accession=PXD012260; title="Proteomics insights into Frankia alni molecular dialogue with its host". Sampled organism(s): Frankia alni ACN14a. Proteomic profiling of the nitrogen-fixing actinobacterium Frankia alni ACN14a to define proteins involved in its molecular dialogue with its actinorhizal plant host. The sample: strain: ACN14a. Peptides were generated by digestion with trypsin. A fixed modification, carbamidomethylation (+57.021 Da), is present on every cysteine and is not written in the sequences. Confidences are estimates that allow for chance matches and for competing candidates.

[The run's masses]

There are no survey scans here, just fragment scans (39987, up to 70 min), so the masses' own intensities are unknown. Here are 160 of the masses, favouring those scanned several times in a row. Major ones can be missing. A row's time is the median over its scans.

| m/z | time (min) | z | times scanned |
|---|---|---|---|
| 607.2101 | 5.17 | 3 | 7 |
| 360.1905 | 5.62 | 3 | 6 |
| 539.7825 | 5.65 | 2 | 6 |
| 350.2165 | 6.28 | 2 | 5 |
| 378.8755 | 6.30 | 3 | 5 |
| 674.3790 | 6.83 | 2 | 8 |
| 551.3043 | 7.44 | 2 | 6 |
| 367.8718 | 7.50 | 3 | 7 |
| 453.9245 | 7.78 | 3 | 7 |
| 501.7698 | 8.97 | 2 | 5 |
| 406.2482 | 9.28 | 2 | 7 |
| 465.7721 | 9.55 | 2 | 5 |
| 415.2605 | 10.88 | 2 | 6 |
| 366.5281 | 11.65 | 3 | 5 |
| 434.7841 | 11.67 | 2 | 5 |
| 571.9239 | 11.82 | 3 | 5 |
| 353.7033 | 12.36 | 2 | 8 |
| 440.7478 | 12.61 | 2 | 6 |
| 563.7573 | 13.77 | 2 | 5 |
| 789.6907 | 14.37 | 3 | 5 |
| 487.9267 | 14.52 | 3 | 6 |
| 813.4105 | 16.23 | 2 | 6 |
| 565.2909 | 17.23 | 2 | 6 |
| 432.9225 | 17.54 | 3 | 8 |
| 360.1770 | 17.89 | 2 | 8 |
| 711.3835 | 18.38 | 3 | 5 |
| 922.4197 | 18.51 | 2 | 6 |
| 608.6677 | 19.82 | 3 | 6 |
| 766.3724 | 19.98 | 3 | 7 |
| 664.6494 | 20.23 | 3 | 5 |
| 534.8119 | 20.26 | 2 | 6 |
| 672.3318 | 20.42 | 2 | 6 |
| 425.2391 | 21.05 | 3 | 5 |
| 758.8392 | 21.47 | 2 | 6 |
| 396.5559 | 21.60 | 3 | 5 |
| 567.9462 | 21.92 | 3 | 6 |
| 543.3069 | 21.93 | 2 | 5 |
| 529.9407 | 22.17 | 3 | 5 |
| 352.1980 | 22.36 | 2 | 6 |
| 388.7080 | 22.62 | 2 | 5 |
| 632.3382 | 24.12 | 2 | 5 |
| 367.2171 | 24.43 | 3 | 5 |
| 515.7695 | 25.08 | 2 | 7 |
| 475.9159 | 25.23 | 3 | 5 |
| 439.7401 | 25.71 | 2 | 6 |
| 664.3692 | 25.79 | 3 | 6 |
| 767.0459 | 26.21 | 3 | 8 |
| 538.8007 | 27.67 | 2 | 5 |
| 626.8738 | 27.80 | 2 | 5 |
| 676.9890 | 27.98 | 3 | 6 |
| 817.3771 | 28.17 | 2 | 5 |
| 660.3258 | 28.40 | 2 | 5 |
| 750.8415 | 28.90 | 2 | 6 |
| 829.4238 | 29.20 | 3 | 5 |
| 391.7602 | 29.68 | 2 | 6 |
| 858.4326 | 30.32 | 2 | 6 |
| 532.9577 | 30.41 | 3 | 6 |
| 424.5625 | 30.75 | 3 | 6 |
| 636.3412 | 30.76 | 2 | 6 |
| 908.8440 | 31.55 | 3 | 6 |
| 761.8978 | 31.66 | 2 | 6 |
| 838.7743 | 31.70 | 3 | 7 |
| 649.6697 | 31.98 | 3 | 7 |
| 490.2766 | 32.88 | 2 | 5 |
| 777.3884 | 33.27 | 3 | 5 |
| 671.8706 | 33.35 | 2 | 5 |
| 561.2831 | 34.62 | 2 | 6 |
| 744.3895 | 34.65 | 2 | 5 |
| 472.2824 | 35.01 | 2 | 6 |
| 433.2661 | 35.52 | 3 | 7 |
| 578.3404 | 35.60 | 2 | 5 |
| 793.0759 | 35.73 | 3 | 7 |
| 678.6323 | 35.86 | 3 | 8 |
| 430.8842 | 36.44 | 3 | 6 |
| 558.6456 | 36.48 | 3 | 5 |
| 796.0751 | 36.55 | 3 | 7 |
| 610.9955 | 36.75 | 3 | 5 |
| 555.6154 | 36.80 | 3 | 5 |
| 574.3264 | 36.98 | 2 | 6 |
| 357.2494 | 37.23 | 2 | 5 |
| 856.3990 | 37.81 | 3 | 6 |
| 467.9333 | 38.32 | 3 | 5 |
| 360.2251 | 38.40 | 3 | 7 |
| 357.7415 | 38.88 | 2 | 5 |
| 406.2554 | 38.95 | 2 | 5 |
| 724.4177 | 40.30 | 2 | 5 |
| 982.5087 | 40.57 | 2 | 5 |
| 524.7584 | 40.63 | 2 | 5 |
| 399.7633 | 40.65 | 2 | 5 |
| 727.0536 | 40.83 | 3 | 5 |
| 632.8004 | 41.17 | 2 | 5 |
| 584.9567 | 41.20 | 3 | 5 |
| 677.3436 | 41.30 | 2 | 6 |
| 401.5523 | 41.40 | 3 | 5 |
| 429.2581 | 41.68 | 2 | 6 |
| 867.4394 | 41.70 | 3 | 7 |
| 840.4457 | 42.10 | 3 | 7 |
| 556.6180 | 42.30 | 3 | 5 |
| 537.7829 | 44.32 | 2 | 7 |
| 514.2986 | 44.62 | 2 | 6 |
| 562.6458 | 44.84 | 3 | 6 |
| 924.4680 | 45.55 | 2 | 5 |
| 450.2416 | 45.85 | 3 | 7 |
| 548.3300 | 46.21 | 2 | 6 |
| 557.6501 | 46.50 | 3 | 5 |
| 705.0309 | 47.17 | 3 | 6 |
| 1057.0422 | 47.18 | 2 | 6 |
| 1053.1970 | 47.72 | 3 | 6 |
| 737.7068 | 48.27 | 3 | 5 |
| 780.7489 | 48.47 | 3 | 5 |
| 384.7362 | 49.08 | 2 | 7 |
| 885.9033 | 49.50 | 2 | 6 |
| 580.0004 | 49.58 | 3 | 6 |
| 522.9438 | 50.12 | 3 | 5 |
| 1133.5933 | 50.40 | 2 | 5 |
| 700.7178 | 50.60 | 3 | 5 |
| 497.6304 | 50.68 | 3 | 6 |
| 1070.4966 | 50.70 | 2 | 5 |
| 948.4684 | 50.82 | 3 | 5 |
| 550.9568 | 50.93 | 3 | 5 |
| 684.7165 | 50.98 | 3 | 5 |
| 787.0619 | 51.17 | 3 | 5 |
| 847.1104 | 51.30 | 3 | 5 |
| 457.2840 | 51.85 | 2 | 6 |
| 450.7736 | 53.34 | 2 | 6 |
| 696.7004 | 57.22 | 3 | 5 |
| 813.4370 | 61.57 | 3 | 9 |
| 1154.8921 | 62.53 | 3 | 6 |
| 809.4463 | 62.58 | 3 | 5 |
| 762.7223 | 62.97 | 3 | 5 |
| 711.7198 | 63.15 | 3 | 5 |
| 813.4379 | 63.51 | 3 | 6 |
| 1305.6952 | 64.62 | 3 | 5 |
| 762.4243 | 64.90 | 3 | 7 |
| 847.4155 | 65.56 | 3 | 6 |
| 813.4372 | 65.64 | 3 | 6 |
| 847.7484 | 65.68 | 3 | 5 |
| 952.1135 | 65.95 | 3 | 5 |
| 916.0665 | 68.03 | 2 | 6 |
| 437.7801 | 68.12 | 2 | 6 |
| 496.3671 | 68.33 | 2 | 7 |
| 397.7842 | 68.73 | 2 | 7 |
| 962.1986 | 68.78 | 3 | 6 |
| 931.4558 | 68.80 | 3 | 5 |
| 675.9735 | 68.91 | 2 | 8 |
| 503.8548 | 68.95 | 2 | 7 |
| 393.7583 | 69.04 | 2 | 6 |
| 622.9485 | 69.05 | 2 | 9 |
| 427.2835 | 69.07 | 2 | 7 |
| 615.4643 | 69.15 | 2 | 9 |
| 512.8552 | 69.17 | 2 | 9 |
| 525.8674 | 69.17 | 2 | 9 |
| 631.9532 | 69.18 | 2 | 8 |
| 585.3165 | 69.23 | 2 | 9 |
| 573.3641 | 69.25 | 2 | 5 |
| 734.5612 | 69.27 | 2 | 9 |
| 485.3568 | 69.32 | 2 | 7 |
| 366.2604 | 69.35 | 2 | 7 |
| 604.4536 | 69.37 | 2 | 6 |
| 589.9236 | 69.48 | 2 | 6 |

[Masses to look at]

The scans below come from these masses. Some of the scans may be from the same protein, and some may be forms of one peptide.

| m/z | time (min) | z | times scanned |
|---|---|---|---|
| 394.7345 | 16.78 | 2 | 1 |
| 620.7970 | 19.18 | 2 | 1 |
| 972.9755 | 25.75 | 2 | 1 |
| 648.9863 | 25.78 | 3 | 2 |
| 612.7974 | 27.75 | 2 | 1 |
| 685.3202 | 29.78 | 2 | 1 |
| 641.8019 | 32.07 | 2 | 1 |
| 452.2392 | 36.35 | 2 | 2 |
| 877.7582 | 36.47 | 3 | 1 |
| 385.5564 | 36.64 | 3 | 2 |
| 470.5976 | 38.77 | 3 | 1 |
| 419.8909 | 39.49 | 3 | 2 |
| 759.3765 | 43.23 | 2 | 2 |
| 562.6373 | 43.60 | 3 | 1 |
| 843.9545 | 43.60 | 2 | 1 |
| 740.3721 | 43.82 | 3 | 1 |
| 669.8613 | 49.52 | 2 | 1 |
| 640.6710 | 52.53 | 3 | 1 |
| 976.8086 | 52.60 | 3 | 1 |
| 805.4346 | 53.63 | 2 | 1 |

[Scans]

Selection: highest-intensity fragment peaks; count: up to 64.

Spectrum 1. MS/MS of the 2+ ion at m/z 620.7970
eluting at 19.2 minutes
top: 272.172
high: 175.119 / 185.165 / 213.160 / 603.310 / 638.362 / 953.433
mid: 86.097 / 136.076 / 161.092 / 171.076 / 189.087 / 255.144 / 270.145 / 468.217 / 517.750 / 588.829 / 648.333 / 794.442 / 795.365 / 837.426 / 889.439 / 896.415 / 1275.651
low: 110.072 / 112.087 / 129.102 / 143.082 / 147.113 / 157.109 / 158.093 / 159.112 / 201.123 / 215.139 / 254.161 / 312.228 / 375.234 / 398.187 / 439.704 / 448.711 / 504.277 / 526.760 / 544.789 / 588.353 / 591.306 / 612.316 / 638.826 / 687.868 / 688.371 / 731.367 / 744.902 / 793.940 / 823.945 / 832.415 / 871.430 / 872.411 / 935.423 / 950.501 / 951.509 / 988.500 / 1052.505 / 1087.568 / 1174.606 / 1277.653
Leading candidate: TSVGTM[+15.9949]GSESLR [confident]
Source protein: Protein-L-isoaspartate O-methyltransferase (FRAAL2702, Q0RMA4)
Ions assigned: 175.119 (y1); 375.234 (y3); 504.277 (y4); 591.306 (y5); 648.333 (y6); 795.365 (y7); 398.187 (y7++); 896.415 (y8); 448.711 (y8++); 953.433 (y9); 1052.505 (y10); 526.760 (y10++); 189.087 (b2); 157.109 (y1-H2O); 158.093 (y1-NH3); 731.367 (y7-CH4SO); 832.415 (y8-CH4SO); 439.704 (y8-H2O++); 889.439 (y9-CH4SO); 935.423 (y9-H2O); 468.217 (y9-H2O++); 988.500 (y10-CH4SO); 517.750 (y10-H2O++); 171.076 (b2-H2O); 270.145 (b3-H2O); 161.092 (a2); 86.097 (imm(L/I)); 112.087 (imm(R-NH3))

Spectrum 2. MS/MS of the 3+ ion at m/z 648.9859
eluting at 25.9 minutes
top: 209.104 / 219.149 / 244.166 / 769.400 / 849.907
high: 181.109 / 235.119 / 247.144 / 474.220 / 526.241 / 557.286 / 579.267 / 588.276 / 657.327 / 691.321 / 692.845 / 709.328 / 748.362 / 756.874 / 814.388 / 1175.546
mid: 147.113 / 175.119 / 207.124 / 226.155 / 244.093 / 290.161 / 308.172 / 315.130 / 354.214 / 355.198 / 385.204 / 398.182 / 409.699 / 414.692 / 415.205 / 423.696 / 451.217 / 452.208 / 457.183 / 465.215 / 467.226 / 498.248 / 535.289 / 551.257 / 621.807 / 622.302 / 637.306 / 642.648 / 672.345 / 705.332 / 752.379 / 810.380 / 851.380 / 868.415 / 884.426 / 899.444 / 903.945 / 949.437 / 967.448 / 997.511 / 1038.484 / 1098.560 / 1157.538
Leading candidate: FVADQAAEGSSPRPEVER [confident]
Source protein: Protein-L-isoaspartate O-methyltransferase (FRAAL2702, Q0RMA4)
Ions assigned: 175.119 (y1); 557.286 (y10++); 621.807 (y11++); 657.327 (y12++); 692.845 (y13++); 756.874 (y14++); 814.388 (y15++); 849.907 (y16++); 899.444 (y17++); 247.144 (b2); 748.362 (y14-NH3++); 219.149 (a2); 315.130 (ADQ internal)

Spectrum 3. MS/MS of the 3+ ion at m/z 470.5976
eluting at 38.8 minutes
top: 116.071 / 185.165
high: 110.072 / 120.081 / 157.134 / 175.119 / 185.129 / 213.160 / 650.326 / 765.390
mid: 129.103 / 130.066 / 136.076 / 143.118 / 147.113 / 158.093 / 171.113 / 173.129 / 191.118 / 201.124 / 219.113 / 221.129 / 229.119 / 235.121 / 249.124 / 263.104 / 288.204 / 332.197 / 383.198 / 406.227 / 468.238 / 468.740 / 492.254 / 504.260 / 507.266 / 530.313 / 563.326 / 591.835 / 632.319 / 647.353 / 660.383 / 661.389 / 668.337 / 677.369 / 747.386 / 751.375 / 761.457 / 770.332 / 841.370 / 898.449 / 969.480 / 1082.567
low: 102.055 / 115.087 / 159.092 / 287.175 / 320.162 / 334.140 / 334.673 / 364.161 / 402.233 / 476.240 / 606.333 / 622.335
Leading candidate: LVLAFTPHEKGTP [probable]
Source protein: Protein-L-isoaspartate O-methyltransferase (FRAAL2702, Q0RMA4)
Ions assigned: 116.071 (y1); 402.233 (y4); 668.337 (y6); 334.673 (y6++); 765.390 (y7); 383.198 (y7++); 213.160 (b2); 650.326 (y6-H2O); 747.386 (y7-H2O); 185.165 (a2); 157.134 (LA-CO internal); 185.129 (LA internal); 191.118 (AF-CO internal); 219.113 (AF internal); 221.129 (FT-CO internal); 235.121 (PH internal); 249.124 (FT internal); 320.162 (AFT internal); 332.197 (LAF internal); 364.161 (PHE internal); 492.254 (PHEK internal); 102.055 (imm(E)); 110.072 (imm(H)); 120.081 (imm(F))

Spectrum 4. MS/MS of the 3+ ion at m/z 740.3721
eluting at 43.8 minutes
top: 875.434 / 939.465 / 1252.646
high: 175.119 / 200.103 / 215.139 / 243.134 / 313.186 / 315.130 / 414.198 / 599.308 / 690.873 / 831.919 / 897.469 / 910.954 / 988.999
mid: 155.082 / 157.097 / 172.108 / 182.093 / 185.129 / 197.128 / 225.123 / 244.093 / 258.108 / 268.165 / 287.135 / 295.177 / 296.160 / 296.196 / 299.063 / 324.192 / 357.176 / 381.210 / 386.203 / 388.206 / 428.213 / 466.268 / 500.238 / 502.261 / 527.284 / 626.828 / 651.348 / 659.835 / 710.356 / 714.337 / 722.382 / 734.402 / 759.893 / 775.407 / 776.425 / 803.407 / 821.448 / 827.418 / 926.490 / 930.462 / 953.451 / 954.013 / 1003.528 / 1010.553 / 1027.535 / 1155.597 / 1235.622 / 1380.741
Leading candidate: ELVGASGSVTTVDIDREVTDR [probable]
Source protein: Protein-L-isoaspartate O-methyltransferase (FRAAL2702, Q0RMA4)
Ions assigned: 175.119 (y1); 775.407 (y6); 388.206 (y6++); 502.261 (y8++); 659.835 (y11++); 710.356 (y12++); 759.893 (y13++); 803.407 (y14++); 831.919 (y15++); 875.434 (y16++); 910.954 (y17++); 939.465 (y18++); 988.999 (y19++); 243.134 (b2); 930.462 (y18-H2O++); 225.123 (b2-H2O); 324.192 (b3-H2O); 381.210 (b4-H2O); 215.139 (a2); 157.097 (VG internal)
Likely interfering peptide: QAIIGADAVKPGATVIDVGMHR/3 at m/z 740.41, with 200.103 (b2); 313.186 (b3); 500.238 (y4); 599.308 (y5); 714.337 (y6); 827.418 (y7); 926.490 (y8); 1027.535 (y9); 1155.597 (y11); 1252.646 (y12); 1380.741 (y13)

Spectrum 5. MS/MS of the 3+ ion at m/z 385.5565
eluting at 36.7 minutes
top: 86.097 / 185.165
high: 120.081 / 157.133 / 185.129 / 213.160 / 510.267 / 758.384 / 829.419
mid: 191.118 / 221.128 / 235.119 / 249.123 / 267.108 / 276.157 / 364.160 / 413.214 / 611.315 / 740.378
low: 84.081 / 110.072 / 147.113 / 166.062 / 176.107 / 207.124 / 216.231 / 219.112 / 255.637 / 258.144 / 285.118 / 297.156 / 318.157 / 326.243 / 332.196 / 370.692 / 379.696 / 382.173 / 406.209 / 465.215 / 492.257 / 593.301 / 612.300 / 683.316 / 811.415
Relative to scan 3, the neutral mass is about 255.12 Da lighter. The peaks in common include that scan's b2. Shifted by that mass, divided by the ion's charge: scan 3's y4 to 147.113 (y1 here), y6 to 413.214 (y3 here), y7 to 510.267 (y4 here), y7++ to 255.637 (y4++ here).
Leading candidate: LVLAFTPHEK [confident]
Source protein: Protein-L-isoaspartate O-methyltransferase (FRAAL2702, Q0RMA4)
Ions assigned: 147.113 (y1); 276.157 (y2); 413.214 (y3); 510.267 (y4); 255.637 (y4++); 611.315 (y5); 758.384 (y6); 379.696 (y6++); 829.419 (y7); 213.160 (b2); 326.243 (b3); 258.144 (y2-H2O); 492.257 (y4-H2O); 593.301 (y5-H2O); 297.156 (y5-H2O++); 740.378 (y6-H2O); 370.692 (y6-H2O++); 811.415 (y7-H2O); 406.209 (y7-H2O++); 185.165 (a2); 157.133 (LA-CO internal); 185.129 (LA internal); 191.118 (AF-CO internal); 207.124 (PH-CO internal); 219.112 (AF internal); 221.128 (FT-CO internal); 235.119 (PH internal); 249.123 (FT internal); 267.108 (HE internal); 332.196 (LAF internal); 364.160 (PHE internal); 84.081 (imm(K-NH3)); 86.097 (imm(L/I)); 110.072 (imm(H)); 120.081 (imm(F))

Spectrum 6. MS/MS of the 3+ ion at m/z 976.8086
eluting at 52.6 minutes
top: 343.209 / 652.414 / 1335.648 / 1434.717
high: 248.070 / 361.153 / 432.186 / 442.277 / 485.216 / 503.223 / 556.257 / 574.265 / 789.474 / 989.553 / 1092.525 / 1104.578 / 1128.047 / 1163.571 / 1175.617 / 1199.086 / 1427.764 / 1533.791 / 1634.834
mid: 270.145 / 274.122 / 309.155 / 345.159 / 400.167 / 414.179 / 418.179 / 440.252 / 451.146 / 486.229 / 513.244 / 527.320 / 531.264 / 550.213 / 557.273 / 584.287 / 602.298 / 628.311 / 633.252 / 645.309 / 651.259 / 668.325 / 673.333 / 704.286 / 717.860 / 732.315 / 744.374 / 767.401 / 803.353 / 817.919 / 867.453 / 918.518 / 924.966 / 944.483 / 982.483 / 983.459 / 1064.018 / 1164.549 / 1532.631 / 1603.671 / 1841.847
Leading candidate: AVSCLAAAGYDDVTVVCADAEHPIVPAR picked at isotope +1 [confident]
Source protein: Protein-L-isoaspartate O-methyltransferase (FRAAL2702, Q0RMA4)
Ions assigned: 343.209 (y3); 442.277 (y4); 652.414 (y6); 789.474 (y7); 918.518 (y8); 989.553 (y9); 1104.578 (y10); 1175.617 (y11); 1335.648 (y12); 668.325 (y12++); 1434.717 (y13); 717.860 (y13++); 1533.791 (y14); 767.401 (y14++); 1634.834 (y15); 817.919 (y15++); 867.453 (y16++); 924.966 (y17++); 982.483 (y18++); 1064.018 (y19++); 1092.525 (y20++); 1128.047 (y21++); 1163.571 (y22++); 1199.086 (y23++); 418.179 (b4); 531.264 (b5); 602.298 (b6); 673.333 (b7); 744.374 (b8); 400.167 (b4-H2O); 513.244 (b5-H2O); 584.287 (b6-H2O); 248.070 (SC internal); 274.122 (CL internal); 345.159 (CLA internal); 361.153 (SCL internal); 451.146 (GYDD internal)

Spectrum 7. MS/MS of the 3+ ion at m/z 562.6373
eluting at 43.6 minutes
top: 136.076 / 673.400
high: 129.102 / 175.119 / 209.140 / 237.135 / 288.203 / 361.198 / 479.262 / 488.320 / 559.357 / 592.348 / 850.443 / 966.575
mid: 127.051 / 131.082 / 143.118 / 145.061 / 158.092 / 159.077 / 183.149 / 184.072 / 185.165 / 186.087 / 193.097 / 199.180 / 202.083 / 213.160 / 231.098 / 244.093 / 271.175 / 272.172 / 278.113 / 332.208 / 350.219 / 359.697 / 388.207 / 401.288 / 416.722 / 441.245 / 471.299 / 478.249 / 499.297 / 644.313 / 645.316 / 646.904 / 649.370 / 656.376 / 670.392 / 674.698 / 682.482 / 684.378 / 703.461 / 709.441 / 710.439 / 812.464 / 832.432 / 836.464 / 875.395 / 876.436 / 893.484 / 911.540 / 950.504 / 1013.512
Leading candidate: HVLEIGSGGYNASLLR [confident]
Source protein: Protein-L-isoaspartate O-methyltransferase (FRAAL2702, Q0RMA4)
Ions assigned: 175.119 (y1); 288.203 (y2); 401.288 (y3); 488.320 (y4); 559.357 (y5); 673.400 (y6); 836.464 (y7); 893.484 (y8); 950.504 (y9); 237.135 (b2); 350.219 (b3); 479.262 (b4); 592.348 (b5); 649.370 (b6); 850.443 (b9); 1013.512 (b10); 158.092 (y1-NH3); 271.175 (y2-NH3); 656.376 (y6-NH3); 332.208 (b3-H2O); 359.697 (b7-H2O++); 388.207 (b8-H2O++); 832.432 (b9-H2O); 416.722 (b9-H2O++); 209.140 (a2); 127.051 (GS-H2O internal); 131.082 (AS-CO internal); 145.061 (GS internal); 159.077 (AS internal); 184.072 (GSG-H2O internal); 185.165 (VL-CO internal); 186.087 (NA internal); 202.083 (GSG internal); 213.160 (VL internal); 278.113 (YN internal); 136.076 (imm(Y))

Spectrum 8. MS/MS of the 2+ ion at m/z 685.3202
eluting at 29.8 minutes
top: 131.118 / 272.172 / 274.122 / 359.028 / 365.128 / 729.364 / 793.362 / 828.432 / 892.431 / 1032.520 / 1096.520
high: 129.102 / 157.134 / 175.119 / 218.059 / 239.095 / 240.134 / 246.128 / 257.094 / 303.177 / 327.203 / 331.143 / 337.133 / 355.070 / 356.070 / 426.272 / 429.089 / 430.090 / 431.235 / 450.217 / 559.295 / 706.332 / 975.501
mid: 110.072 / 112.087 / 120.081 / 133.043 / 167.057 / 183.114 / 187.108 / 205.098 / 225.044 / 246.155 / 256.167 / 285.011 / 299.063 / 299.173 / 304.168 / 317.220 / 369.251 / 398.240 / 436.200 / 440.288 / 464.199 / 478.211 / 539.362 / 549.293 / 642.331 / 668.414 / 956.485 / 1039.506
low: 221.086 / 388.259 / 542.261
Leading candidate: LCGFVSM[+15.9949]QGAGAR [confident]
Source protein: Protein-L-isoaspartate O-methyltransferase (FRAAL2702, Q0RMA4)
Ions assigned: 175.119 (y1); 246.155 (y2); 303.177 (y3); 431.235 (y5); 559.295 (y6); 706.332 (y7); 793.362 (y8); 892.431 (y9); 1039.506 (y10); 1096.520 (y11); 274.122 (b2); 331.143 (b3); 478.211 (b4); 642.331 (y7-CH4SO); 729.364 (y8-CH4SO); 828.432 (y9-CH4SO); 975.501 (y10-CH4SO); 1032.520 (y11-CH4SO); 246.128 (a2); 450.217 (a4); 304.168 (GFV internal); 365.128 (CGF internal); 464.199 (CGFV internal); 112.087 (imm(R-NH3)); 120.081 (imm(F)); 133.043 (imm(C(cam)))

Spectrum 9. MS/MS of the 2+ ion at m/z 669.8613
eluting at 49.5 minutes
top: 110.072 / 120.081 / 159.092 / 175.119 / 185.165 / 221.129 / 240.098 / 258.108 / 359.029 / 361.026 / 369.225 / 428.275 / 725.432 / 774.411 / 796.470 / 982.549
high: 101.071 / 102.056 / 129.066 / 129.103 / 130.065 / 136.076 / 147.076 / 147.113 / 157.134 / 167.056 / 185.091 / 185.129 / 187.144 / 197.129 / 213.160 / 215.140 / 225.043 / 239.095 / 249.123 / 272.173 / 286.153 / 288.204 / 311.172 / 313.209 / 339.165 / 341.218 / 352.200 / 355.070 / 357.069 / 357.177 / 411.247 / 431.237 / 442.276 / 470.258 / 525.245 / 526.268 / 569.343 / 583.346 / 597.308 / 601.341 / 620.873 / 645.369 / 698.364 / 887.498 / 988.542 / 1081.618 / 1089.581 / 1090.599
Leading candidate: EQVWAGVSLPPR [confident]
Source protein: Protein-L-isoaspartate O-methyltransferase (FRAAL2702, Q0RMA4)
Ions assigned: 175.119 (y1); 272.173 (y2); 369.225 (y3); 569.343 (y5); 725.432 (y7); 796.470 (y8); 982.549 (y9); 1081.618 (y10); 258.108 (b2); 357.177 (b3); 352.200 (y3-NH3); 240.098 (b2-H2O); 339.165 (b3-H2O); 525.245 (b4-H2O); 102.056 (a1); 101.071 (imm(Q)); 159.092 (imm(W))

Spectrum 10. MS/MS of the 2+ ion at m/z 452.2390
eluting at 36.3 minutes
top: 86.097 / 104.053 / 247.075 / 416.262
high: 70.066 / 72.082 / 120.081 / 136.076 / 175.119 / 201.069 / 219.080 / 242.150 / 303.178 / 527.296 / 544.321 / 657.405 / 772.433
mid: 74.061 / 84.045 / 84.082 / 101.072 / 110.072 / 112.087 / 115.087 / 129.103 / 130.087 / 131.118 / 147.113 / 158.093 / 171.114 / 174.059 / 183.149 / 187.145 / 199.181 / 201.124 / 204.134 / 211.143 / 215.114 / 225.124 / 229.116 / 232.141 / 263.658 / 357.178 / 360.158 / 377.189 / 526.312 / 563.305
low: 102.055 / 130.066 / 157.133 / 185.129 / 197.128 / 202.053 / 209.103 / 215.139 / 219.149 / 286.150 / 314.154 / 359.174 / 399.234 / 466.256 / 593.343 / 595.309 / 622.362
Leading candidate: unidentified

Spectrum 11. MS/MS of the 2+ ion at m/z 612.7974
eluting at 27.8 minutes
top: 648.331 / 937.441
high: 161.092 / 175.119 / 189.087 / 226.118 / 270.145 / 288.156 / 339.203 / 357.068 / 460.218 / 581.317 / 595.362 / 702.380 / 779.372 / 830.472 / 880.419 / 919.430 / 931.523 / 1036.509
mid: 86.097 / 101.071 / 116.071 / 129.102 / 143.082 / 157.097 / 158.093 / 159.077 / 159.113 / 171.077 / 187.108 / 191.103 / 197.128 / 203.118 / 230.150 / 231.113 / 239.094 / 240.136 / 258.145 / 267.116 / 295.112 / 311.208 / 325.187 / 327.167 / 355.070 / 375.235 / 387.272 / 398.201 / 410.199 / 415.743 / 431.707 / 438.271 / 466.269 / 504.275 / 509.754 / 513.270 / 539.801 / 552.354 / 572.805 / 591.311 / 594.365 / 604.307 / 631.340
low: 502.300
Relative to scan 1, the neutral mass is about 16.00 Da lighter. The peaks in common include that scan's b2, y1, y3, y4, y5 and y6. Shifted by that mass: that scan's y7 to 779.372, y8 to 880.419, y9 to 937.441, y10 to 1036.509.
Leading candidate: TSVGTMGSESLR [confident]
Source protein: Protein-L-isoaspartate O-methyltransferase (FRAAL2702, Q0RMA4)
Ions assigned: 175.119 (y1); 375.235 (y3); 504.275 (y4); 591.311 (y5); 648.331 (y6); 779.372 (y7); 880.419 (y8); 937.441 (y9); 1036.509 (y10); 189.087 (b2); 288.156 (b3); 158.093 (y1-NH3); 431.707 (y8-H2O++); 919.430 (y9-H2O); 460.218 (y9-H2O++); 509.754 (y10-H2O++); 171.077 (b2-H2O); 270.145 (b3-H2O); 327.167 (b4-H2O); 161.092 (a2); 129.102 (VG-CO internal); 157.097 (VG internal); 159.077 (GT internal); 159.113 (SV-CO internal); 187.108 (SV internal); 240.136 (VGT-H2O internal); 258.145 (VGT internal); 86.097 (imm(L/I))
Likely interfering peptide: M[+15.9949]FTKAEDVLR/2 at m/z 613.32, with 295.112 (b2); 387.272 (y3); 502.300 (y4); 631.340 (y5); 702.380 (y6); 830.472 (y7); 931.523 (y8)

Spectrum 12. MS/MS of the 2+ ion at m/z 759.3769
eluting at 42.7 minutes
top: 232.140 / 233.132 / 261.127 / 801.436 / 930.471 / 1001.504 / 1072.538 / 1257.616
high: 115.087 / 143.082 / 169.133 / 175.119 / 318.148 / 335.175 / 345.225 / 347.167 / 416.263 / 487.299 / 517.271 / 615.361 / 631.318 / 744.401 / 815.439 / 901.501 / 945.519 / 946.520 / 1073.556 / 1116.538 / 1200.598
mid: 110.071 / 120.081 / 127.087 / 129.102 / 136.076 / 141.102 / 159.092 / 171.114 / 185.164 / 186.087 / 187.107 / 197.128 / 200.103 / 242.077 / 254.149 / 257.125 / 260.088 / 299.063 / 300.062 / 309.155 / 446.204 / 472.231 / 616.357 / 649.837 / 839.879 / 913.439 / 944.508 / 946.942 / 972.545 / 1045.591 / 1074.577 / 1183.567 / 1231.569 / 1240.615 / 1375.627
Leading candidate: M[+15.9949]LGQAADALNGLDGR [probable]
Source protein: Protein-L-isoaspartate O-methyltransferase (FRAAL2702, Q0RMA4)
Ions assigned: 175.119 (y1); 232.140 (y2); 347.167 (y3); 517.271 (y5); 631.318 (y6); 744.401 (y7); 815.439 (y8); 930.471 (y9); 1001.504 (y10); 1072.538 (y11); 1200.598 (y12); 1257.616 (y13); 261.127 (b2); 318.148 (b3); 446.204 (b4); 913.439 (y9-NH3); 1183.567 (y12-NH3); 197.128 (b2-CH4SO); 254.149 (b3-CH4SO); 233.132 (a2); 171.114 (LG internal); 186.087 (GQ internal); 257.125 (GQA internal)
Likely interfering peptide: AAGSDDAEWQAALGR/2 at m/z 759.35, with 143.082 (b2); 200.103 (b3); 345.225 (y3); 416.263 (y4); 487.299 (y5); 615.361 (y6); 801.436 (y7); 1116.538 (y10); 1231.569 (y11); 1375.627 (y13)

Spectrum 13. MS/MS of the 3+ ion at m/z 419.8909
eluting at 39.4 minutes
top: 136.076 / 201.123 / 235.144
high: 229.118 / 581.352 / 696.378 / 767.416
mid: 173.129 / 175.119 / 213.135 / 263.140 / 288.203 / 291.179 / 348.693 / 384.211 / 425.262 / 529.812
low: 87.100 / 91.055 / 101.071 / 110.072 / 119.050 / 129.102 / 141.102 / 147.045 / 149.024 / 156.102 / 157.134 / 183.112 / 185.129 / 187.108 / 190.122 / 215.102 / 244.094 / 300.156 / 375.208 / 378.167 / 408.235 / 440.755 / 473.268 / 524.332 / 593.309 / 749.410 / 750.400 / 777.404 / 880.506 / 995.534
Leading candidate: YVDIADGVHLR [confident]
Source protein: Protein-L-isoaspartate O-methyltransferase (FRAAL2702, Q0RMA4)
Ions assigned: 175.119 (y1); 288.203 (y2); 425.262 (y3); 213.135 (y3++); 524.332 (y4); 581.352 (y5); 291.179 (y5++); 696.378 (y6); 348.693 (y6++); 767.416 (y7); 384.211 (y7++); 880.506 (y8); 440.755 (y8++); 995.534 (y9); 263.140 (b2); 378.167 (b3); 408.235 (y3-NH3); 749.410 (y7-H2O); 375.208 (y7-H2O++); 235.144 (a2); 157.134 (IA-CO internal); 185.129 (IA internal); 187.108 (VD-CO internal); 201.123 (DI-CO internal); 215.102 (VD internal); 229.118 (DI internal); 244.094 (ADG internal); 300.156 (DIA internal); 110.072 (imm(H)); 136.076 (imm(Y))

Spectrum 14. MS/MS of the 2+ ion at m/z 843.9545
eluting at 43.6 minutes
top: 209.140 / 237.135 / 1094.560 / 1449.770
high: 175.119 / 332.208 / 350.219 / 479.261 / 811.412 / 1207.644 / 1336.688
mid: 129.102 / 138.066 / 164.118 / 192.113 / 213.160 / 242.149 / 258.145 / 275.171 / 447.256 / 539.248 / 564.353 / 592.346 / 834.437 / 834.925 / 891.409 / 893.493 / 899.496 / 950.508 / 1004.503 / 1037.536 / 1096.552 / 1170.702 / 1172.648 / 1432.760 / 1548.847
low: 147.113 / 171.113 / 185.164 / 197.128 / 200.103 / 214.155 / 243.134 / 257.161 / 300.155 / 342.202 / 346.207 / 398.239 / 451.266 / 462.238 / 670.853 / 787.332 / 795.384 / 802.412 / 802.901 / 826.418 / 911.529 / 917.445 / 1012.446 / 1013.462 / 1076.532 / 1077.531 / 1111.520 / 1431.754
Leading candidate: HVLEIGSGGYNASLLR picked at isotope +1 [confident]
Source protein: Protein-L-isoaspartate O-methyltransferase (FRAAL2702, Q0RMA4)
Ions assigned: 175.119 (y1); 893.493 (y8); 950.508 (y9); 1037.536 (y10); 1094.560 (y11); 1207.644 (y12); 1336.688 (y13); 1449.770 (y14); 1548.847 (y15); 237.135 (b2); 350.219 (b3); 479.261 (b4); 592.346 (b5); 1077.531 (y11-NH3); 1431.754 (y14-H2O); 332.208 (b3-H2O); 209.140 (a2); 451.266 (a4); 564.353 (a5); 171.113 (IG internal); 185.164 (VL-CO internal); 213.160 (VL internal); 243.134 (LE internal); 258.145 (IGS internal); 300.155 (EIG internal); 342.202 (VLE internal); 1432.760 (y14-H2O 13C)

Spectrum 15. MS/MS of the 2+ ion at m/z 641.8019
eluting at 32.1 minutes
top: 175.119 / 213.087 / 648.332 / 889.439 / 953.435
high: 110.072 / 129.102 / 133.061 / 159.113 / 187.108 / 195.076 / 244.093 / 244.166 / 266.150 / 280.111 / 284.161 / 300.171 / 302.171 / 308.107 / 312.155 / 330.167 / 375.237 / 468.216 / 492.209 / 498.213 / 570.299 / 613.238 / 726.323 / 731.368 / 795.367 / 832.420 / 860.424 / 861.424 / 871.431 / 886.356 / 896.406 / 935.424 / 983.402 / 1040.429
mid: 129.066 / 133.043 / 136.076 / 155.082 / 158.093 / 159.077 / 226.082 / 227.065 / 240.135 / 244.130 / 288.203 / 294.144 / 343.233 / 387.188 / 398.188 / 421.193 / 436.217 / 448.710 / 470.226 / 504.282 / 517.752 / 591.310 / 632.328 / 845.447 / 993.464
Relative to scan 1, this peptide measures about 42.01 Da heavier. Shared peaks include scan 1's y3, y4, y5, y6, y7, y7++, y8++ and y9.
Leading candidate: [+42.0106]-TSVGTM[+15.9949]GSESLR [confident]
Source protein: Protein-L-isoaspartate O-methyltransferase (FRAAL2702, Q0RMA4)
Ions assigned: 175.119 (y1); 288.203 (y2); 375.237 (y3); 504.282 (y4); 591.310 (y5); 648.332 (y6); 795.367 (y7); 398.188 (y7++); 448.710 (y8++); 953.435 (y9); 330.167 (b3); 387.188 (b4); 158.093 (y1-NH3); 731.368 (y7-CH4SO); 832.420 (y8-CH4SO); 889.439 (y9-CH4SO); 935.424 (y9-H2O); 468.216 (y9-H2O++); 517.752 (y10-H2O++); 213.087 (b2-H2O); 312.155 (b3-H2O); 470.226 (b5-H2O); 302.171 (a3); 159.077 (GT internal); 159.113 (SV-CO internal); 187.108 (SV internal); 244.130 (SVG internal)
Likely interfering peptide: DQGPCLDCYR/2 at m/z 642.26, with 244.093 (b2); 498.213 (y3); 613.238 (y4); 726.323 (y5); 886.356 (y6); 983.402 (y7); 1040.429 (y8)

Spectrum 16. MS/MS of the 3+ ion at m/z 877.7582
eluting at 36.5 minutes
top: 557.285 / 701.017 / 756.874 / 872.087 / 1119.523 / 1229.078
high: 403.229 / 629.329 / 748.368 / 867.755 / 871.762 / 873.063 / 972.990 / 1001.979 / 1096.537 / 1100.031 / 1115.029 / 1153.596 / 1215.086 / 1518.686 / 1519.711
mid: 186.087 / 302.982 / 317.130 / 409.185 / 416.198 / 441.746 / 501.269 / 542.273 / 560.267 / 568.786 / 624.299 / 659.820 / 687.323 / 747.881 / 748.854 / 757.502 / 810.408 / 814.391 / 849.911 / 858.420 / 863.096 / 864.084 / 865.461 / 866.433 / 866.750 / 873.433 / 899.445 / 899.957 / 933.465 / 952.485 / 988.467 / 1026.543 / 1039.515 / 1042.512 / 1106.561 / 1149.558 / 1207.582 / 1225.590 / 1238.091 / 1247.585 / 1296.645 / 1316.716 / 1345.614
Compared with scan 2, the neutral mass is about 686.32 Da heavier. The peaks in common include that scan's y10++, y14++, y15++, y16++ and y17++. Moved by the same mass: that scan's b2 to 933.465 (b8 here).
Leading candidate: NAMVDRFVADQAAEGSSPRPEVER [confident]
Source protein: Protein-L-isoaspartate O-methyltransferase (FRAAL2702, Q0RMA4)
Ions assigned: 403.229 (y3); 629.329 (y5); 441.746 (y7++); 557.285 (y10++); 756.874 (y14++); 814.391 (y15++); 849.911 (y16++); 899.445 (y17++); 972.990 (y18++); 186.087 (b2); 317.130 (b3); 416.198 (b4); 687.323 (b6); 933.465 (b8); 1119.523 (b10); 560.267 (b10++); 1247.585 (b11); 624.299 (b11++); 659.820 (b12++); 1518.686 (b14); 1001.979 (b19++); 1115.029 (b21++); 1229.078 (b23++); 865.461 (y7-NH3); 952.485 (y8-NH3); 1039.515 (y9-NH3); 1096.537 (y10-NH3); 1225.590 (y11-NH3); 747.881 (y14-H2O++); 748.368 (y14-NH3++); 1042.512 (y19-NH3++); 1100.031 (y20-NH3++); 1149.558 (y21-NH3++); 1215.086 (y22-NH3++); 409.185 (b7-NH3++); 871.762 (p-H2O+++); 872.087 (p-NH3+++)

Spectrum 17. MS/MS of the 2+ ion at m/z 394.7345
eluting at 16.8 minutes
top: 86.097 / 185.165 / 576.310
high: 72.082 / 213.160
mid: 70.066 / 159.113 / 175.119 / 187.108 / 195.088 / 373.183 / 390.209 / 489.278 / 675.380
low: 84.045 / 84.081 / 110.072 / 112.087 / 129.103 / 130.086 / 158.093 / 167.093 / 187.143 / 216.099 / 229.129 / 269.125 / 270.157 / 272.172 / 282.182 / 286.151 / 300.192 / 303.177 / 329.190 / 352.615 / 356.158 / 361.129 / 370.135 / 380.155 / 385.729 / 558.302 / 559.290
Leading candidate: LVSVSQR [confident]
Source protein: Protein-L-isoaspartate O-methyltransferase (FRAAL2702, Q0RMA4)
Ions assigned: 175.119 (y1); 303.177 (y2); 390.209 (y3); 489.278 (y4); 576.310 (y5); 675.380 (y6); 213.160 (b2); 300.192 (b3); 158.093 (y1-NH3); 286.151 (y2-NH3); 373.183 (y3-NH3); 558.302 (y5-H2O); 329.190 (y6-H2O++); 282.182 (b3-H2O); 185.165 (a2); 385.729 (p-H2O++); 159.113 (VS-CO internal); 187.108 (VS internal); 216.099 (SQ internal); 72.082 (imm(V)); 84.045 (imm(Q-NH3)); 86.097 (imm(L/I)); 112.087 (imm(R-NH3))

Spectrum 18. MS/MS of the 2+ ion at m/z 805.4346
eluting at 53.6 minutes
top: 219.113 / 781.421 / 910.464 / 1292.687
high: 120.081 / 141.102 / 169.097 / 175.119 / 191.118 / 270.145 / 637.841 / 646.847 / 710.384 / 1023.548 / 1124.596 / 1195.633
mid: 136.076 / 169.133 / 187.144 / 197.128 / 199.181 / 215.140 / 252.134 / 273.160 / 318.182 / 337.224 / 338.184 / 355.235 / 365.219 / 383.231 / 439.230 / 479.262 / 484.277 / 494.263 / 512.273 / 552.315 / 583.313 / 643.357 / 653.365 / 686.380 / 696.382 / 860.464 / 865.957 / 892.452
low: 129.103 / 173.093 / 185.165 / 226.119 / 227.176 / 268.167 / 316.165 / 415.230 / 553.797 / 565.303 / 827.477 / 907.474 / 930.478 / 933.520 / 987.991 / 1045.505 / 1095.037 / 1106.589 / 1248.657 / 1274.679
Leading candidate: FAVPATLEAGTLTYR [confident]
Source protein: Protein-L-isoaspartate O-methyltransferase (FRAAL2702, Q0RMA4)
Ions assigned: 175.119 (y1); 338.184 (y2); 439.230 (y3); 552.315 (y4); 653.365 (y5); 710.384 (y6); 781.421 (y7); 910.464 (y8); 1023.548 (y9); 512.273 (y9++); 1124.596 (y10); 1195.633 (y11); 1292.687 (y12); 646.847 (y12++); 696.382 (y13++); 219.113 (b2); 318.182 (b3); 415.230 (b4); 892.452 (y8-H2O); 1106.589 (y10-H2O); 553.797 (y10-H2O++); 1274.679 (y12-H2O); 637.841 (y12-H2O++); 191.118 (a2); 141.102 (PA-CO internal); 169.097 (PA internal); 169.133 (VP-CO internal); 173.093 (AT internal); 187.144 (TL-CO internal); 197.128 (VP internal); 215.140 (TL internal); 252.134 (PAT-H2O internal); 268.167 (AVP internal); 270.145 (PAT internal); 383.231 (PATL internal); 583.313 (PATLEA internal); 120.081 (imm(F)); 136.076 (imm(Y))

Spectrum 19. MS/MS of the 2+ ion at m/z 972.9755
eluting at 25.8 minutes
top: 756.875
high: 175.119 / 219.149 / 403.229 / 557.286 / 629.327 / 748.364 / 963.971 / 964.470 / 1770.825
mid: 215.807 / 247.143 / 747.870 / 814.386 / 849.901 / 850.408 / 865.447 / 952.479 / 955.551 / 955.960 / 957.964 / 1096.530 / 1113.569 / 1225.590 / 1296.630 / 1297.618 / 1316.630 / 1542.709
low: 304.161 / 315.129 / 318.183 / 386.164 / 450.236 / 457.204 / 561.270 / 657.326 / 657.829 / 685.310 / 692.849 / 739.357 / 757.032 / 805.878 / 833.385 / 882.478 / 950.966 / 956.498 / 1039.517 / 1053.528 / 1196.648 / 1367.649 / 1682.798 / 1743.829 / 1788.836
Same neutral mass as scan 2, in a different charge state and at about the same time. The peaks in common include that scan's b2, y1, y10++, y12++, y13++, y14++, y15++ and y16++.
Leading candidate: FVADQAAEGSSPRPEVER [confident]
Source protein: Protein-L-isoaspartate O-methyltransferase (FRAAL2702, Q0RMA4)
Ions assigned: 175.119 (y1); 304.161 (y2); 403.229 (y3); 629.327 (y5); 882.478 (y7); 1113.569 (y10); 557.286 (y10++); 657.326 (y12++); 692.849 (y13++); 756.875 (y14++); 814.386 (y15++); 849.901 (y16++); 247.143 (b2); 318.183 (b3); 561.270 (b5); 1316.630 (b13); 1542.709 (b15); 1770.825 (b17); 865.447 (y7-NH3); 952.479 (y8-NH3); 1039.517 (y9-NH3); 1096.530 (y10-NH3); 1225.590 (y11-NH3); 1296.630 (y12-NH3); 1367.649 (y13-NH3); 747.870 (y14-H2O++); 748.364 (y14-NH3++); 805.878 (y15-NH3++); 219.149 (a2); 963.971 (p-H2O++); 964.470 (p-NH3++); 315.129 (ADQ internal); 386.164 (ADQA internal); 657.829 (y12++ 13C); 850.408 (y16++ 13C)

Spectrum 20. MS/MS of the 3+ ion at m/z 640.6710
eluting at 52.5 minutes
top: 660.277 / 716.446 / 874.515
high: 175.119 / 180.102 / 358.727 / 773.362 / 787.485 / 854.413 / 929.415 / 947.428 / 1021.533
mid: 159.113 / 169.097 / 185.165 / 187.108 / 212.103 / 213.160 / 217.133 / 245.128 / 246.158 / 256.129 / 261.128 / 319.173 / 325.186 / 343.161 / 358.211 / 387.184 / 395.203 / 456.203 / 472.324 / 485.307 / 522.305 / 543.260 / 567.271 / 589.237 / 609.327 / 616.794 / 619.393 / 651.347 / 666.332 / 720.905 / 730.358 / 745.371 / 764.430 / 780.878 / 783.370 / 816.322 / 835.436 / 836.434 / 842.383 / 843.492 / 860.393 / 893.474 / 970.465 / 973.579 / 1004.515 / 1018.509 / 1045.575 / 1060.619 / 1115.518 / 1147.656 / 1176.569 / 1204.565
Leading candidate: MRGDEAISSVSAPFLIAR [confident]
Source protein: Protein-L-isoaspartate O-methyltransferase (FRAAL2702, Q0RMA4)
Ions assigned: 175.119 (y1); 246.158 (y2); 472.324 (y4); 619.393 (y5); 716.446 (y6); 358.727 (y6++); 787.485 (y7); 874.515 (y8); 973.579 (y9); 1060.619 (y10); 1147.656 (y11); 589.237 (b5); 660.277 (b6); 773.362 (b7); 387.184 (b7++); 860.393 (b8); 947.428 (b9); 567.271 (b11++); 1204.565 (b12); 842.383 (b8-H2O); 929.415 (b9-H2O); 1115.518 (b11-H2O); 745.371 (a7); 1176.569 (a12); 159.113 (SV-CO internal); 169.097 (AP internal); 187.108 (SV internal); 217.133 (PF-CO internal); 245.128 (PF internal); 256.129 (SAP internal); 358.211 (PFL internal)

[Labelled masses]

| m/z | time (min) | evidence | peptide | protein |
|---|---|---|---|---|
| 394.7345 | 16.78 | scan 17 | LVSVSQR | Protein-L-isoaspartate O-methyltransferase (Q0RMA4) |
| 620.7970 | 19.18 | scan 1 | TSVGTM[+15.9949]GSESLR | Protein-L-isoaspartate O-methyltransferase (Q0RMA4) |
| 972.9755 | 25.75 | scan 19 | FVADQAAEGSSPRPEVER | Protein-L-isoaspartate O-methyltransferase (Q0RMA4) |
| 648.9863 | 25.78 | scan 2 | FVADQAAEGSSPRPEVER | Protein-L-isoaspartate O-methyltransferase (Q0RMA4) |
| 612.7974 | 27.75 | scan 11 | TSVGTMGSESLR | Protein-L-isoaspartate O-methyltransferase (Q0RMA4) |
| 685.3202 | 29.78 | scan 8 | LCGFVSM[+15.9949]QGAGAR | Protein-L-isoaspartate O-methyltransferase (Q0RMA4) |
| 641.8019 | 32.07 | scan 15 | [+42.0106]-TSVGTM[+15.9949]GSESLR | Protein-L-isoaspartate O-methyltransferase (Q0RMA4) |
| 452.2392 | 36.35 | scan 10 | unknown | - |
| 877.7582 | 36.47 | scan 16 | NAMVDRFVADQAAEGSSPRPEVER | Protein-L-isoaspartate O-methyltransferase (Q0RMA4) |
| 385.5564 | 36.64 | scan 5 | LVLAFTPHEK | Protein-L-isoaspartate O-methyltransferase (Q0RMA4) |
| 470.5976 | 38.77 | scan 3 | LVLAFTPHEKGTP | Protein-L-isoaspartate O-methyltransferase (Q0RMA4) |
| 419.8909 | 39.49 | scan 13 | YVDIADGVHLR | Protein-L-isoaspartate O-methyltransferase (Q0RMA4) |
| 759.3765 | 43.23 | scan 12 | M[+15.9949]LGQAADALNGLDGR | Protein-L-isoaspartate O-methyltransferase (Q0RMA4) |
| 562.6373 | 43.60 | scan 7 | HVLEIGSGGYNASLLR | Protein-L-isoaspartate O-methyltransferase (Q0RMA4) |
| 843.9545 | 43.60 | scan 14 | HVLEIGSGGYNASLLR picked at isotope +1 | Protein-L-isoaspartate O-methyltransferase (Q0RMA4) |
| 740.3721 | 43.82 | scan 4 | ELVGASGSVTTVDIDREVTDR | Protein-L-isoaspartate O-methyltransferase (Q0RMA4) |
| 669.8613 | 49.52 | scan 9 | EQVWAGVSLPPR | Protein-L-isoaspartate O-methyltransferase (Q0RMA4) |
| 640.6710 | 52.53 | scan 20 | MRGDEAISSVSAPFLIAR | Protein-L-isoaspartate O-methyltransferase (Q0RMA4) |
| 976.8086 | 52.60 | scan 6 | AVSCLAAAGYDDVTVVCADAEHPIVPAR picked at isotope +1 | Protein-L-isoaspartate O-methyltransferase (Q0RMA4) |
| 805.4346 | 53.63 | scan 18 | FAVPATLEAGTLTYR | Protein-L-isoaspartate O-methyltransferase (Q0RMA4) |

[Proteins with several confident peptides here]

- Scans 1, 2, 3, 4, 5, 6, 7, 8, 9, 11, 12, 13, 14, 15, 16, 17, 18, 19 and 20: 15 peptides of Protein-L-isoaspartate O-methyltransferase (FRAAL2702, Q0RMA4). These scans cover residues 2-37, 66-163, 213-232, 236-246, 267-278, 320-334 and 404-416 of its 416 residues.